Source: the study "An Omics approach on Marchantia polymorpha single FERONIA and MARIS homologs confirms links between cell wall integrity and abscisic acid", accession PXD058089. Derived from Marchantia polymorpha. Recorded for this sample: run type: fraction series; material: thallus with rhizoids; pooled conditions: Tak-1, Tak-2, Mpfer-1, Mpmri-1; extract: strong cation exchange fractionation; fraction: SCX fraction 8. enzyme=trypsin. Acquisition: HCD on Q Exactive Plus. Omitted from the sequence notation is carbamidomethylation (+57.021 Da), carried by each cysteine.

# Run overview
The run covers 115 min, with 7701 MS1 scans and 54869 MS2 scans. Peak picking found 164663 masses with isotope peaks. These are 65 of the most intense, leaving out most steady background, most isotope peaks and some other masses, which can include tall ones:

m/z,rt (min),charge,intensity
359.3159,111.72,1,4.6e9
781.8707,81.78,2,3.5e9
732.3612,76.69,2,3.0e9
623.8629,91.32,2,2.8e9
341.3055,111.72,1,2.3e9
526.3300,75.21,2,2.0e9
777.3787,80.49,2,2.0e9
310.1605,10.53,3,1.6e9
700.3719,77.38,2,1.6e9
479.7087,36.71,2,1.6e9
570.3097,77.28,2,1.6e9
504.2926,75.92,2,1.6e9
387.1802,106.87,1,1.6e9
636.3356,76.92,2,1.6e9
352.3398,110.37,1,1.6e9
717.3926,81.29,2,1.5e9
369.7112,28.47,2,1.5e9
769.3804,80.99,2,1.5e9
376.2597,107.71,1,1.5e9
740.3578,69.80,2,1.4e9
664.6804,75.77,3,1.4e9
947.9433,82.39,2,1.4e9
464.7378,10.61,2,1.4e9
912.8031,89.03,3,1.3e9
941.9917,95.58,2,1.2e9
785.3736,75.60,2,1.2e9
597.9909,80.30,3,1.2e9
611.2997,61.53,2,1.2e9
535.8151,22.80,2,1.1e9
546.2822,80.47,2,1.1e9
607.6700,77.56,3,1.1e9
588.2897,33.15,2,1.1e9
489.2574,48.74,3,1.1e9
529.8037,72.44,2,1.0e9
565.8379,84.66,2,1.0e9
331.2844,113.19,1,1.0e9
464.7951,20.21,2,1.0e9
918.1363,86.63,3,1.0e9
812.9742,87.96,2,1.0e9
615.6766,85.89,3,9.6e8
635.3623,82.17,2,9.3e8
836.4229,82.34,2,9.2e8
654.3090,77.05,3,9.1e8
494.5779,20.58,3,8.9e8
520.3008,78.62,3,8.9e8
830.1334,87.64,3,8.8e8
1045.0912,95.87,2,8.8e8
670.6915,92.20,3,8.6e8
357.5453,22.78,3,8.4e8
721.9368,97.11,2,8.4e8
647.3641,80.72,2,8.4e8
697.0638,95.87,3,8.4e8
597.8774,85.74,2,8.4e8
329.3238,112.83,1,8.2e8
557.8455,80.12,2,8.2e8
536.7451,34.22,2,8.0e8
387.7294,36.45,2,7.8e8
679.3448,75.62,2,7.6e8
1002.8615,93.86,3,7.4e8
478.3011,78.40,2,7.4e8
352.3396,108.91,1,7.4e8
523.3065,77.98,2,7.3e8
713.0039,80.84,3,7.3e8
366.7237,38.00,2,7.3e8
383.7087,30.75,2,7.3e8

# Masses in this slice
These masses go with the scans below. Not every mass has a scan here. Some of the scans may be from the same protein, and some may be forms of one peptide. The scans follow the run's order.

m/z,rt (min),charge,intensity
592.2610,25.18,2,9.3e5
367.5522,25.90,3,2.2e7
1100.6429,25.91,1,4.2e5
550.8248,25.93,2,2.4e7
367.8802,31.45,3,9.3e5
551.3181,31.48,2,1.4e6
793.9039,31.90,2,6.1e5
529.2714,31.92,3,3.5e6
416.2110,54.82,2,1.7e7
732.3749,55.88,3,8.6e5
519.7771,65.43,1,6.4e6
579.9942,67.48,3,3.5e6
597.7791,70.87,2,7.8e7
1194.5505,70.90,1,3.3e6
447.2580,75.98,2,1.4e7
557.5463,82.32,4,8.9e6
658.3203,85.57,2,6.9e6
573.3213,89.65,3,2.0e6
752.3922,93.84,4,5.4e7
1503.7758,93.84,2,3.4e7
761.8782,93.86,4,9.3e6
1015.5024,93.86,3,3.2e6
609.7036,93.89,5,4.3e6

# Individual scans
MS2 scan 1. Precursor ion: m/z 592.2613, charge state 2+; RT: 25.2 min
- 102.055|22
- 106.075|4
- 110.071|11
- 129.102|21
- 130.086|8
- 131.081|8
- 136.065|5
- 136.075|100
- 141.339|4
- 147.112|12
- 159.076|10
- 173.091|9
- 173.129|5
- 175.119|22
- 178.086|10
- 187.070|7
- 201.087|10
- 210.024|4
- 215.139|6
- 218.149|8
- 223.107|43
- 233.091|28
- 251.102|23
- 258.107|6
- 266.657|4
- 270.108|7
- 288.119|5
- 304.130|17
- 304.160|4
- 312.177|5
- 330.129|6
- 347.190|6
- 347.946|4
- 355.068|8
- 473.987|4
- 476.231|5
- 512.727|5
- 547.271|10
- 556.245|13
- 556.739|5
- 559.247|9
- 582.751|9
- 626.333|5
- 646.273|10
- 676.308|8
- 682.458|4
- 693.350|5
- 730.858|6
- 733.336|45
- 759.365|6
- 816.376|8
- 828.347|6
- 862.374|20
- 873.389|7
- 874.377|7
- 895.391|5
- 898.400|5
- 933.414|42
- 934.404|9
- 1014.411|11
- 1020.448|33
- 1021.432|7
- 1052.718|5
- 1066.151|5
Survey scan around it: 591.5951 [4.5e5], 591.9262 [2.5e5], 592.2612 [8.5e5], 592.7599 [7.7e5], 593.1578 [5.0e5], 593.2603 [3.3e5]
ID: YSAEGEAEEAK
Chance of being right: 0.99
Next best: none in contention
Peak identities:
imm E: 102.055
y1-H2O: 129.102
y1-NH3: 130.086
int SA-CO: 131.081
imm Y: 136.075
y1: 147.112
int SA: 159.076
int AE-CO: 173.091
int EG: 187.070
int AE: 201.087
y2: 218.149
a2: 223.107
b2-H2O: 233.091
b2: 251.102
int AEG: 258.107
int SAE-H2O: 270.108
int SAE: 288.119
b3-H2O: 304.130
int EAE: 330.129
y3: 347.190
y4: 476.231
y5: 547.271
y6: 676.308
y7: 733.336
y8: 862.374
y9: 933.414
y10: 1020.448

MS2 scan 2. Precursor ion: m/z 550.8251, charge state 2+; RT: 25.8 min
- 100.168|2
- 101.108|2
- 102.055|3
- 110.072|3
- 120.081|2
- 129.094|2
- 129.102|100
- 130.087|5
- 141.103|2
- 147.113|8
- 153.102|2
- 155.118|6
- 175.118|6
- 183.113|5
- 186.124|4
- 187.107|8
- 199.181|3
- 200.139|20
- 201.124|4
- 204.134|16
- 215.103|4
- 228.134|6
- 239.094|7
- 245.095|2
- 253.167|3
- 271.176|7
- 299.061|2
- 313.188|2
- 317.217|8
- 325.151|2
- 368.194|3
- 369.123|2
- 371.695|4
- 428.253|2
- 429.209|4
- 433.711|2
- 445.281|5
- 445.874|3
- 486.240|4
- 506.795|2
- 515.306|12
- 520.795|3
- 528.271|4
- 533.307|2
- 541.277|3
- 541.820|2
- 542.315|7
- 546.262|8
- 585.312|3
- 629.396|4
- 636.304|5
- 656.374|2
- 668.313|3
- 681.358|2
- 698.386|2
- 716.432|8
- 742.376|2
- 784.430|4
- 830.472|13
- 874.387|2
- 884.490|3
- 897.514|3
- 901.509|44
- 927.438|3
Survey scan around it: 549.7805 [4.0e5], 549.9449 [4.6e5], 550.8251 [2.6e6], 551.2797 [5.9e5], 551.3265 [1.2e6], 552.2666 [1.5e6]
ID: AKANSLAQLGK
Chance of being right: 0.99
Next best: none in contention
Peak identities:
imm K: 101.108
y1-H2O: 129.102
y1-NH3: 130.087
y1: 147.113
b2-NH3: 183.113
y2-H2O: 186.124
y2-NH3: 187.107
b2: 200.139
int SL: 201.124
y2: 204.134
b3-H2O: 253.167
b3: 271.176
int LAQ: 313.188
y3: 317.217
b4-NH3: 368.194
y4-NH3: 428.253
y4: 445.281
y10-NH3++: 506.795
y10++: 515.306
prec-H2O++: 541.820
prec-NH3++: 542.315
y6: 629.396
b7: 656.374
y7: 716.432
b8: 784.430
y8: 830.472
y9-NH3: 884.490
b9: 897.514
y9: 901.509

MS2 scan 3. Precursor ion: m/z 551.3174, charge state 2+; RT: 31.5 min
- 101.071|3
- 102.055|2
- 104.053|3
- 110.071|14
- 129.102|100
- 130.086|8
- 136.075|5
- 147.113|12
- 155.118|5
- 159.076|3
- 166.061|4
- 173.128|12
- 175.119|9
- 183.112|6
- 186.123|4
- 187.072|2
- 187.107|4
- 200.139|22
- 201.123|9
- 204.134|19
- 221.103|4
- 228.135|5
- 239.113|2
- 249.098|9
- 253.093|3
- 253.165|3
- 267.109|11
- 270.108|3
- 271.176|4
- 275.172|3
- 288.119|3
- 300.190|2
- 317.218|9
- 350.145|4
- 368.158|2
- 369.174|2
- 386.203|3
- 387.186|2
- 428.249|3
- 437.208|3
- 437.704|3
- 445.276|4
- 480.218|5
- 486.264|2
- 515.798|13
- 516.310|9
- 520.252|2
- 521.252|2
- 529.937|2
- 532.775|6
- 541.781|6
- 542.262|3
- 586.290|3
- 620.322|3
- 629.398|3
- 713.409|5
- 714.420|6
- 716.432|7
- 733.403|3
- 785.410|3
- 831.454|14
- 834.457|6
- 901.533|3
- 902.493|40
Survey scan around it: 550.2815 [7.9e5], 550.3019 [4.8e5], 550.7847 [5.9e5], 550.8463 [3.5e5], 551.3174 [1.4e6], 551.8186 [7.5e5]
Against scan 2, this peptide measures about 0.98 Da heavier. The peaks in common include scan 2's b2, b3, y1, y2, y3, y4, y6 and y7. Moved by the same mass, divided by the ion's charge: scan 2's b8 to 785.410, y8 to 831.454, y9 to 902.493, y10++ to 515.798.
ID: AKAN(deam)SLAQLGK
Chance of being right: 0.99
Next best: none in contention
Peak identities:
imm Q: 101.071
y1-H2O: 129.102
y1-NH3: 130.086
y1: 147.113
b2-NH3: 183.112
y2-H2O: 186.123
y2-NH3: 187.107
b2: 200.139
y2: 204.134
b3-H2O: 253.165
b3: 271.176
y3-NH3: 300.190
y3: 317.218
b4-NH3: 369.174
b4: 386.203
int AN(deam)SL: 387.186
y4-NH3: 428.249
y4: 445.276
y10++: 515.798
y5: 516.310
y6: 629.398
y7: 716.432
b8: 785.410
y8: 831.454
y9: 902.493

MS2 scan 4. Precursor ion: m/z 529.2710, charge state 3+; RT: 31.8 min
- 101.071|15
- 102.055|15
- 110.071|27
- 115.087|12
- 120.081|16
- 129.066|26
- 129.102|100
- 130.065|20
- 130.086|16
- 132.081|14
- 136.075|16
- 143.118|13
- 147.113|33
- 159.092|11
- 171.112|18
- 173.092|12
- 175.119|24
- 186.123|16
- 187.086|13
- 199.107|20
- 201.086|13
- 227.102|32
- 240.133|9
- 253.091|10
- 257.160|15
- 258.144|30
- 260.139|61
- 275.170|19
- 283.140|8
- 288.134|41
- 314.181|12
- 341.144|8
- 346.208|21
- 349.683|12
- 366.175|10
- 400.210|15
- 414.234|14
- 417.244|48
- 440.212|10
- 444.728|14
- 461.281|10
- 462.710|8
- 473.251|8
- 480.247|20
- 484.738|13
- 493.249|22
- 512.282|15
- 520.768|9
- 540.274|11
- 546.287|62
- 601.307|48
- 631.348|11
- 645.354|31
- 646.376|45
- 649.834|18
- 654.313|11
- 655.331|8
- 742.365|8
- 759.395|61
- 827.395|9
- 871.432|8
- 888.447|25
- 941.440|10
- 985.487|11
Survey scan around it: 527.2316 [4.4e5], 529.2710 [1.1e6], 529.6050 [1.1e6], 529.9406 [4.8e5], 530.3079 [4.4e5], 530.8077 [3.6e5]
ID: TWKGQPENVEAAQK
Chance of being right: 0.99
Next best: none in contention
Peak identities:
imm Q: 101.071
imm E: 102.055
y1-H2O: 129.102
y1-NH3: 130.086
y1: 147.113
imm W: 159.092
int EA-CO: 173.092
int KG: 186.123
int PE-CO: 199.107
int EA: 201.086
int PE: 227.102
y2-H2O: 257.160
y2-NH3: 258.144
a2: 260.139
y2: 275.170
int GQP: 283.140
b2: 288.134
y6-H2O++: 314.181
int PEN: 341.144
y3: 346.208
b6++: 349.683
y4: 417.244
int PENV: 440.212
y8++: 444.728
b8-NH3++: 462.710
b4: 473.251
y9-NH3++: 484.738
y9++: 493.249
b9++: 520.768
y5: 546.287
b5: 601.307
y6: 645.354
y12++: 649.834
y7-NH3: 742.365
y7: 759.395
b7: 827.395
y8: 888.447
b8: 941.440
y9: 985.487

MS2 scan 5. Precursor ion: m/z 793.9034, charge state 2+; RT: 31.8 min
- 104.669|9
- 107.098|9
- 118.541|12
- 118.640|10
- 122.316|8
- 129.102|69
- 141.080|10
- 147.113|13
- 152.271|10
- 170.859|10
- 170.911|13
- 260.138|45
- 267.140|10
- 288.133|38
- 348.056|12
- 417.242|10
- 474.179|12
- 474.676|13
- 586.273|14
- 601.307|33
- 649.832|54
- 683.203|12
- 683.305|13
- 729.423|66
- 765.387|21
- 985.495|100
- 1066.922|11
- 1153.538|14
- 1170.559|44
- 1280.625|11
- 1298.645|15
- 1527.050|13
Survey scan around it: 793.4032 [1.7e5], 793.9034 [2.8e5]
ID: TWKGQPENVEAAQK at M+1
Chance of being right: 0.90
Next best: none in contention
Peak identities:
y1-H2O: 129.102
y1: 147.113
a2: 260.138
b2: 288.133
y4: 417.242
b5: 601.307
y12++: 649.832
y9: 985.495
y11-NH3: 1153.538
y11: 1170.559
y12: 1298.645

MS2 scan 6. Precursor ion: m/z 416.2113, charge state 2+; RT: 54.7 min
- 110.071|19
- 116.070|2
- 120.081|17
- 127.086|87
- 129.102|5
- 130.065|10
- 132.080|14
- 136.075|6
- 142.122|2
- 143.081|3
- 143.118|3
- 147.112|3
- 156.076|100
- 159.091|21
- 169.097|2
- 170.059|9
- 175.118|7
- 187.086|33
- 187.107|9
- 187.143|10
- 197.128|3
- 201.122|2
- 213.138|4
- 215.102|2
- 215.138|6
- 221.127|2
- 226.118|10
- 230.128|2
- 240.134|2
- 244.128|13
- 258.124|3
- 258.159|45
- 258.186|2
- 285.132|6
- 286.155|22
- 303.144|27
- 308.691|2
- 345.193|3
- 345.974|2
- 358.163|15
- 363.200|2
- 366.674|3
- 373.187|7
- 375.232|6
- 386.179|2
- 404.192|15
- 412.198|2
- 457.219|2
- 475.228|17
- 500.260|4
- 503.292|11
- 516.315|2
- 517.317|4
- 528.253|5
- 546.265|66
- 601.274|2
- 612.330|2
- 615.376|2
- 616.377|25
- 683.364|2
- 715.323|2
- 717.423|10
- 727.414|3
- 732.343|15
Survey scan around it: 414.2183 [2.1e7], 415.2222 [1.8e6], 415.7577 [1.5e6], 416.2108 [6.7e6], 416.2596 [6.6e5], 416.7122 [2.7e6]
ID: VWAATFH
Chance of being right: 0.99
Next best: none in contention
Peak identities:
imm H: 110.071
imm F: 120.081
int AA: 143.081
y1: 156.076
imm W: 159.091
int AAT-H2O: 226.118
int WA-CO: 230.128
int AAT: 244.128
int WA: 258.124
a2: 258.159
y2-H2O: 285.132
b2: 286.155
y2: 303.144
y6++: 366.674
y3-H2O: 386.179
y3: 404.192
y4-H2O: 457.219
y4: 475.228
y5-H2O: 528.253
y5: 546.265
y6: 732.343

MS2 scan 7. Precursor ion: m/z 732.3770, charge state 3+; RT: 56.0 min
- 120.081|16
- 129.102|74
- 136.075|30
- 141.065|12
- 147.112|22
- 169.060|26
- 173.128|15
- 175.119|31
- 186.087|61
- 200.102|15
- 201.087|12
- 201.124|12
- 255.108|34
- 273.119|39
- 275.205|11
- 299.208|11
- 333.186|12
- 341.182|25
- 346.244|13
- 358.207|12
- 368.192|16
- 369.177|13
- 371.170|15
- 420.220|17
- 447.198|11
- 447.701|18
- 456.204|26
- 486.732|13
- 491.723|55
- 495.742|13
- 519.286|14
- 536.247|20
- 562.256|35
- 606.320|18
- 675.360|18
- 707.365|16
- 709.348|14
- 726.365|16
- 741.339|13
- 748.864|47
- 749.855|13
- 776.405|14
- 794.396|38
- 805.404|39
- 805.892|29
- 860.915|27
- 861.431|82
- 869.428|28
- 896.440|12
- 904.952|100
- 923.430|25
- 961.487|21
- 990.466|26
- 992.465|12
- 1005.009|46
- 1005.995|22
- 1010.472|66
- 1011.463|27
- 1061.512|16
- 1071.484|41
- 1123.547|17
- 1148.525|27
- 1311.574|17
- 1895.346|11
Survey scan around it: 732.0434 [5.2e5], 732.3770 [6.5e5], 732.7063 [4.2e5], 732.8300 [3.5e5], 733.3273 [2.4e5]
ID: ANSLAQLGKYSAEGEAEEAKK at M+1
Chance of being right: 0.90
Next best: none in contention
Peak identities:
y1-H2O: 129.102
imm Y: 136.075
y1: 147.112
b2-NH3: 169.060
int SL-CO: 173.128
b2: 186.087
int AQ: 200.102
int AE: 201.087
int SL: 201.124
b3-H2O: 255.108
b3: 273.119
y2: 275.205
int LGK: 299.208
y3: 346.244
b4-H2O: 368.192
b4-NH3: 369.177
y9-H2O++: 486.732
y9++: 495.742
y6: 675.360
prec-NH3+++: 726.365
y14++: 748.864
y15++: 805.404
y16-NH3++: 860.915
y8: 861.431
y16++: 869.428
y17-NH3++: 896.440
y17++: 904.952
y18++: 961.487
y9: 990.466
y19++: 1005.009
y10: 1061.512
y11: 1148.525

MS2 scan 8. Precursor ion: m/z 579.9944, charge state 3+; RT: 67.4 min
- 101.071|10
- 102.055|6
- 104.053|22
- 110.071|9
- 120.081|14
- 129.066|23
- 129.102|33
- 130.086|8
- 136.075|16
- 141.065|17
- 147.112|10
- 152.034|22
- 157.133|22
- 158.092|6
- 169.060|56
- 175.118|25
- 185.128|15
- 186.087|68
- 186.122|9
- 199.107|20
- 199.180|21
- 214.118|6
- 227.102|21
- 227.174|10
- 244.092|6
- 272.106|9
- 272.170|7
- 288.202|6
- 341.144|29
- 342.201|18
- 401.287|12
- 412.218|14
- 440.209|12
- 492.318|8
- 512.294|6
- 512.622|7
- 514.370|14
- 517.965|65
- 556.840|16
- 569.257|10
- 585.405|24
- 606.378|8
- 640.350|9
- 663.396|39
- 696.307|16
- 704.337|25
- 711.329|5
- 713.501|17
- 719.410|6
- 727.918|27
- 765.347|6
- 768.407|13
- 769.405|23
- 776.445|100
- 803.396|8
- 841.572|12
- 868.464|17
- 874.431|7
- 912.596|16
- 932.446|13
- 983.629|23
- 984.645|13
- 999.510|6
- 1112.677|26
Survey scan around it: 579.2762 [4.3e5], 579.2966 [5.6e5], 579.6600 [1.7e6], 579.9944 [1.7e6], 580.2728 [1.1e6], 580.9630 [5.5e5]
ID: GQPENVEAAQKALLIR at M+1
Chance of being right: 0.99
Next best: none in contention
Peak identities:
imm Q: 101.071
imm E: 102.055
int AL-CO: 157.133
a2: 158.092
b2-NH3: 169.060
y1: 175.118
int AL: 185.128
b2: 186.087
int NV-CO: 186.122
int PE-CO: 199.107
int LL-CO: 199.180
int NV: 214.118
int PE: 227.102
int LL: 227.174
int EN: 244.092
y2: 288.202
int PEN: 341.144
y3: 401.287
int PENV: 440.209
y9++: 492.318
y4: 514.370
y14+++: 517.965
y10++: 556.840
int PENVE: 569.257
y5: 585.405
y11++: 606.378
y12++: 663.396
y6: 713.501
y13-NH3++: 719.410
y13++: 727.918
y14++: 776.445
y8: 912.596
y9: 983.629
y10: 1112.677

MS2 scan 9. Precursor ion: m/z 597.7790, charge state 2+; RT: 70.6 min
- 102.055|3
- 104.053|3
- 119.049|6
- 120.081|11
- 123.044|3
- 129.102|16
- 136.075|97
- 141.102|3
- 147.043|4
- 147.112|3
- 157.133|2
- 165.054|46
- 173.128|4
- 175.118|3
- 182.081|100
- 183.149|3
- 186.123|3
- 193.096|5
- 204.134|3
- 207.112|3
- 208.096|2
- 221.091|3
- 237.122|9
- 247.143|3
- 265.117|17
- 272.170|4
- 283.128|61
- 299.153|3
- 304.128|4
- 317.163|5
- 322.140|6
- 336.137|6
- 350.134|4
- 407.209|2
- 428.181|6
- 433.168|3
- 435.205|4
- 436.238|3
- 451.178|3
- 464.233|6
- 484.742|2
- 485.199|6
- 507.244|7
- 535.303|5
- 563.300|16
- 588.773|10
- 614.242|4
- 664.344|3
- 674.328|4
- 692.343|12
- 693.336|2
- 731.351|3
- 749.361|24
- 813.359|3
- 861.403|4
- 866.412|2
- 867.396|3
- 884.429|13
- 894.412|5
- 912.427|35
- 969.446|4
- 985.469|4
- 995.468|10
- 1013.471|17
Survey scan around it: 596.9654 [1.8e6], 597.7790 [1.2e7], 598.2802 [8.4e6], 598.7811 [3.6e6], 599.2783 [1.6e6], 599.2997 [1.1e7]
ID: KGMFVEGYTY
Chance of being right: 0.99
Next best: none in contention
Peak identities:
imm E: 102.055
imm M: 104.053
imm F: 120.081
imm Y: 136.075
y1: 182.081
b2: 186.123
int GY-CO: 193.096
int GY: 221.091
int FV: 247.143
y2-H2O: 265.117
y2: 283.128
b3-H2O: 299.153
int GYT-H2O: 304.128
b3: 317.163
int GYT: 322.140
int GMF: 336.137
int EGY: 350.134
y3-H2O: 428.181
int GMFV: 435.205
a4: 436.238
int EGYT: 451.178
b4: 464.233
y4-H2O: 485.199
b9++: 507.244
a5: 535.303
b5: 563.300
prec-H2O++: 588.773
y5-H2O: 614.242
a6: 664.344
b6-H2O: 674.328
b6: 692.343
b7-H2O: 731.351
b7: 749.361
a8: 884.429
b8-H2O: 894.412
b8: 912.427
b9-H2O: 995.468
b9: 1013.471

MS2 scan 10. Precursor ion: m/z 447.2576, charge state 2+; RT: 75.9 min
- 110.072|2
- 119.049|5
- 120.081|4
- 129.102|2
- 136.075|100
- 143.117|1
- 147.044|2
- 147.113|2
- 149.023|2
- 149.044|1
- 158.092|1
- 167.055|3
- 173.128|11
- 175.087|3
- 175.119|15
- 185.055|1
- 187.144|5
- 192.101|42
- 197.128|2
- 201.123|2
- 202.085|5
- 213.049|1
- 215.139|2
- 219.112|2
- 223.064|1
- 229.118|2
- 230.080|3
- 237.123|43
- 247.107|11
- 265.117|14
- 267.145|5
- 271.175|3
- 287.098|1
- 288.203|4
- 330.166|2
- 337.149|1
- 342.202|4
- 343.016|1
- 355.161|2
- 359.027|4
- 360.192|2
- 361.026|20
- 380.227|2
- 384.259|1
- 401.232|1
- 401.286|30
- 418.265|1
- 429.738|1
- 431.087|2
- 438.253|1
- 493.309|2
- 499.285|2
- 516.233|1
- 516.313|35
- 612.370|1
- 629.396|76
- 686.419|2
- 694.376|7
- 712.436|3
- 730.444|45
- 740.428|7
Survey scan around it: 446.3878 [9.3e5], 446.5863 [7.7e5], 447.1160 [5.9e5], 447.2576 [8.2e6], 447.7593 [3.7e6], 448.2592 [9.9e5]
ID: YTLN(deam)LLR
Chance of being right: 0.99
Next best: none in contention
Peak identities:
imm Y: 136.075
y1-NH3: 158.092
y1: 175.119
int TL-CO: 187.144
int TL-H2O: 197.128
int LN(deam)-CO: 201.123
int TL: 215.139
int LN(deam): 229.118
a2: 237.123
b2-H2O: 247.107
b2: 265.117
y2-NH3: 271.175
y2: 288.203
int TLN(deam): 330.166
int LN(deam)L: 342.202
b3-H2O: 360.192
y3-NH3: 384.259
y3: 401.286
prec-H2O++: 438.253
y4-NH3: 499.285
y4: 516.313
y5-NH3: 612.370
y5: 629.396
y6-H2O: 712.436
y6: 730.444

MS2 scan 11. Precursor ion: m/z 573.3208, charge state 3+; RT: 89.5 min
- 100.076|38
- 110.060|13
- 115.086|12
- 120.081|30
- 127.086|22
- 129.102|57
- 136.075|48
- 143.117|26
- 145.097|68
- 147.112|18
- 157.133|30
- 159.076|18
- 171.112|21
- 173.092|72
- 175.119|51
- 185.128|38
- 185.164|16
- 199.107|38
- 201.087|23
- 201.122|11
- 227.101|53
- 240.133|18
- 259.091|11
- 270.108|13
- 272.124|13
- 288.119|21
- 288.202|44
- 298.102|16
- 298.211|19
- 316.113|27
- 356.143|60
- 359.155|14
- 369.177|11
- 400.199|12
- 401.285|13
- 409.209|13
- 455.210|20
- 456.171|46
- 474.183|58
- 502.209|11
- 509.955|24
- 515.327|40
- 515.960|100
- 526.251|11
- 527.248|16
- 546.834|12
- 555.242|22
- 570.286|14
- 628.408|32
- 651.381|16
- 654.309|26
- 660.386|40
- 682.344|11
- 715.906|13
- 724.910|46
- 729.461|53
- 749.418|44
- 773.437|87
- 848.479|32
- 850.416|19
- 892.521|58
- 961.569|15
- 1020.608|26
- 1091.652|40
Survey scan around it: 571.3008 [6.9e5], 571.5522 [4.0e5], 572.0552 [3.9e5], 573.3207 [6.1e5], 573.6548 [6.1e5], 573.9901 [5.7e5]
Against scan 10, this peptide measures about 824.44 Da heavier. The peaks in common include that scan's y1, y2 and y3.
ID: ATPEEVAKYTLNLLR
Chance of being right: 0.99
Next best: none in contention
Peak identities:
imm Y: 136.075
a2: 145.097
b2: 173.092
y1: 175.119
y2: 288.202
int PEE: 356.143
y3: 401.285
int PEEV: 455.210
y4: 515.327
y13+++: 515.960
int PEEVA: 526.251
y5: 628.408
y11-H2O++: 651.381
y11++: 660.386
y12-H2O++: 715.906
y12++: 724.910
y6: 729.461
y13++: 773.437
y7: 892.521
y8: 1020.608
y9: 1091.652

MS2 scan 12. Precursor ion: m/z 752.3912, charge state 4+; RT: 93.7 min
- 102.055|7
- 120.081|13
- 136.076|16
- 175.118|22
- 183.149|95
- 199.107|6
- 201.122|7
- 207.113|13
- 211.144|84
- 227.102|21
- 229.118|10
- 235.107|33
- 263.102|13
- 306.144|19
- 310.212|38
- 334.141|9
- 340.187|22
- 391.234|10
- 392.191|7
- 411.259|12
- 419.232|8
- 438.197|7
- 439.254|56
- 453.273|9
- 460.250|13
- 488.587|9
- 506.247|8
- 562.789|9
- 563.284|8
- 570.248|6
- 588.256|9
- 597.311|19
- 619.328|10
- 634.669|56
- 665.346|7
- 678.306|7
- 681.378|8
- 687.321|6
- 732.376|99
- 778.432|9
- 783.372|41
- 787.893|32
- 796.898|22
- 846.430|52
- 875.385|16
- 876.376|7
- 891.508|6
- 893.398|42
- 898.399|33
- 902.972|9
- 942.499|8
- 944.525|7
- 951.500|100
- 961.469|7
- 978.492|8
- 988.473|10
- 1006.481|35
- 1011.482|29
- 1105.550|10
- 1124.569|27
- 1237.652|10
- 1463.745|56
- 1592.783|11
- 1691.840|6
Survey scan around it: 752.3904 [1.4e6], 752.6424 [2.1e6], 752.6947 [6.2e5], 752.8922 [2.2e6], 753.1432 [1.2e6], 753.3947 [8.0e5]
ID: YAAISQDSGLVPIVEPEILLDGEHGIDR
Chance of being right: 0.99
Next best: none in contention
Peak identities:
imm E: 102.055
imm Y: 136.076
y1: 175.118
int PI-CO: 183.149
int EP-CO: 199.107
int IS: 201.122
a2: 207.113
int PI: 211.144
int EP: 227.102
int VE: 229.118
b2: 235.107
b3: 306.144
int LVP: 310.212
int PEI: 340.187
a4: 391.234
y7++: 392.191
b4: 419.232
int PIVE: 439.254
int PEIL: 453.273
y4: 460.250
y13+++: 488.587
y9++: 506.247
y10++: 562.789
y5: 597.311
y11++: 619.328
y17+++: 634.669
int PIVEPE: 665.346
int PEILLD: 681.378
y13++: 732.376
y7: 783.372
y14-H2O++: 787.893
y14++: 796.898
y15++: 846.430
b9-H2O: 875.385
b9-NH3: 876.376
b9: 893.398
y8: 898.399
y16++: 902.972
y17-H2O++: 942.499
y17++: 951.500
a10: 978.492
b10-H2O: 988.473
b10: 1006.481
y9: 1011.482
b11: 1105.550
y10: 1124.569
y11: 1237.652
y13: 1463.745
y14: 1592.783

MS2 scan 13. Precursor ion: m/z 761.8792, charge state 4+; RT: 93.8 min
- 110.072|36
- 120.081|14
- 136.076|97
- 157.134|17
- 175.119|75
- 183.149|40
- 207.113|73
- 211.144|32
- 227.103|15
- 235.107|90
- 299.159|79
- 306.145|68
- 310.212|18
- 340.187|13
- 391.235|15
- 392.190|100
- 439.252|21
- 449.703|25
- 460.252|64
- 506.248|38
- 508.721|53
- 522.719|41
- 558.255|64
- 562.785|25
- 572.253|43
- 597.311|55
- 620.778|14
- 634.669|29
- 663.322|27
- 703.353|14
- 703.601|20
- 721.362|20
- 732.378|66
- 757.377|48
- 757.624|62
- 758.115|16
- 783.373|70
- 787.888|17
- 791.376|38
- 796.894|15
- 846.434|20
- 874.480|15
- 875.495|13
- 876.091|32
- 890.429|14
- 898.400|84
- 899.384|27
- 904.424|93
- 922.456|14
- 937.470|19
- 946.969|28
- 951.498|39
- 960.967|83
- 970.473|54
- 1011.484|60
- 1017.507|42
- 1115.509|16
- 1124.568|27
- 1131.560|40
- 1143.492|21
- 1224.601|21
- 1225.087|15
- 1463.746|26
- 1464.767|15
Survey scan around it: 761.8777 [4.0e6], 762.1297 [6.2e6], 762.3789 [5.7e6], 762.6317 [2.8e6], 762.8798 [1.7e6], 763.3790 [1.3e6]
Against scan 12, the neutral mass is about 37.95 Da heavier. Shared peaks include that scan's y10, y10++, y13, y13++, y14++, y15++, y17++ and y17+++. Shifted by that mass: scan 12's b11 to 1143.492.
ID: YAAISQDSGLVPIVEPEILLDGEHGIDR + a calcium ion in place of two protons (+37.947 Da) (site open)
Chance of being right: 0.90
Next best: none in contention
Peak identities:
imm H: 110.072
imm Y: 136.076
y1: 175.119
int PI-CO: 183.149
a2: 207.113
int PI: 211.144
int EP: 227.103
b2: 235.107
y5++: 299.159
b3: 306.145
int LVP: 310.212
int PEI: 340.187
y7++: 392.190
int PIVE: 439.252
y8++: 449.703
y4: 460.252
y9++: 506.248
y10++: 562.785
y5: 597.311
y17+++: 634.669
y26++++: 703.353
y26++++ isotope: 703.601
y13++: 732.378
prec-H2O++++: 757.377
prec-NH3++++: 757.624
y7: 783.373
y14-H2O++: 787.888
y14++: 796.894
y15++: 846.434
y24+++: 876.091
y8: 898.400
y26+++: 937.470
y17++: 951.498
y9: 1011.484
a11: 1115.509
y10: 1124.568
b11: 1143.492
y13: 1463.746

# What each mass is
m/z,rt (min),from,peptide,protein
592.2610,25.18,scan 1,YSAEGEAEEAK,Fructose-bisphosphate aldolase (A0A176W271)
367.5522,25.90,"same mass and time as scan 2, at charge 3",AKANSLAQLGK,Fructose-bisphosphate aldolase (A0A176W271)
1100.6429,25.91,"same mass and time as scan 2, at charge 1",AKANSLAQLGK,Fructose-bisphosphate aldolase (A0A176W271)
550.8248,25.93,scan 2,AKANSLAQLGK,Fructose-bisphosphate aldolase (A0A176W271)
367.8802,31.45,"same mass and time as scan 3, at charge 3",AKAN(deam)SLAQLGK,Fructose-bisphosphate aldolase (A0A176W271)
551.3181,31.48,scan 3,AKAN(deam)SLAQLGK,Fructose-bisphosphate aldolase (A0A176W271)
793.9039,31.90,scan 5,TWKGQPENVEAAQK at M+1,Fructose-bisphosphate aldolase (A0A176W271)
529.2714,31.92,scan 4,TWKGQPENVEAAQK,Fructose-bisphosphate aldolase (A0A176W271)
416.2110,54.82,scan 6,VWAATFH,Fructose-bisphosphate aldolase (A0A176W271)
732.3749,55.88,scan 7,ANSLAQLGKYSAEGEAEEAKK at M+1,Fructose-bisphosphate aldolase (A0A176W271)
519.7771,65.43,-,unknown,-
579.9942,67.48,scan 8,GQPENVEAAQKALLIR at M+1,Fructose-bisphosphate aldolase (A0A176W271)
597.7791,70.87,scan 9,KGMFVEGYTY,Fructose-bisphosphate aldolase (A0A176W271)
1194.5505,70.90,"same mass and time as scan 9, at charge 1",KGMFVEGYTY,Fructose-bisphosphate aldolase (A0A176W271)
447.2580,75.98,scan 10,YTLN(deam)LLR,Fructose-bisphosphate aldolase (A0A176W271)
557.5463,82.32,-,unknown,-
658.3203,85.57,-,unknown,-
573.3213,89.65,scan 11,ATPEEVAKYTLNLLR,Fructose-bisphosphate aldolase (A0A176W271)
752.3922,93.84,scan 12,YAAISQDSGLVPIVEPEILLDGEHGIDR,Fructose-bisphosphate aldolase (A0A176W271)
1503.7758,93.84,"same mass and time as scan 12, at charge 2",YAAISQDSGLVPIVEPEILLDGEHGIDR,Fructose-bisphosphate aldolase (A0A176W271)
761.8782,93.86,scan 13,YAAISQDSGLVPIVEPEILLDGEHGIDR with a calcium ion in place of two protons (+37.947 Da) (unlocalised),Fructose-bisphosphate aldolase (A0A176W271)
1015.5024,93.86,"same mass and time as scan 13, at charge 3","YAAISQDSGLVPIVEPEILLDGEHGIDR, carrying a calcium ion in place of two protons (+37.947 Da) at an undetermined site",Fructose-bisphosphate aldolase (A0A176W271)
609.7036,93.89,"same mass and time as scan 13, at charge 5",YAAISQDSGLVPIVEPEILLDGEHGIDR with a calcium ion in place of two protons (+37.947 Da) (unlocalised),Fructose-bisphosphate aldolase (A0A176W271)

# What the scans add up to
- Scans 1, 2, 3, 4, 5, 6, 7, 8, 9, 10, 11, 12 and 13: 10 peptides of Fructose-bisphosphate aldolase (AXG93_4542s1060, A0A176W271). These scans cover residues 211-238, 246-252, 281-295 and 348-398 of its 398 residues.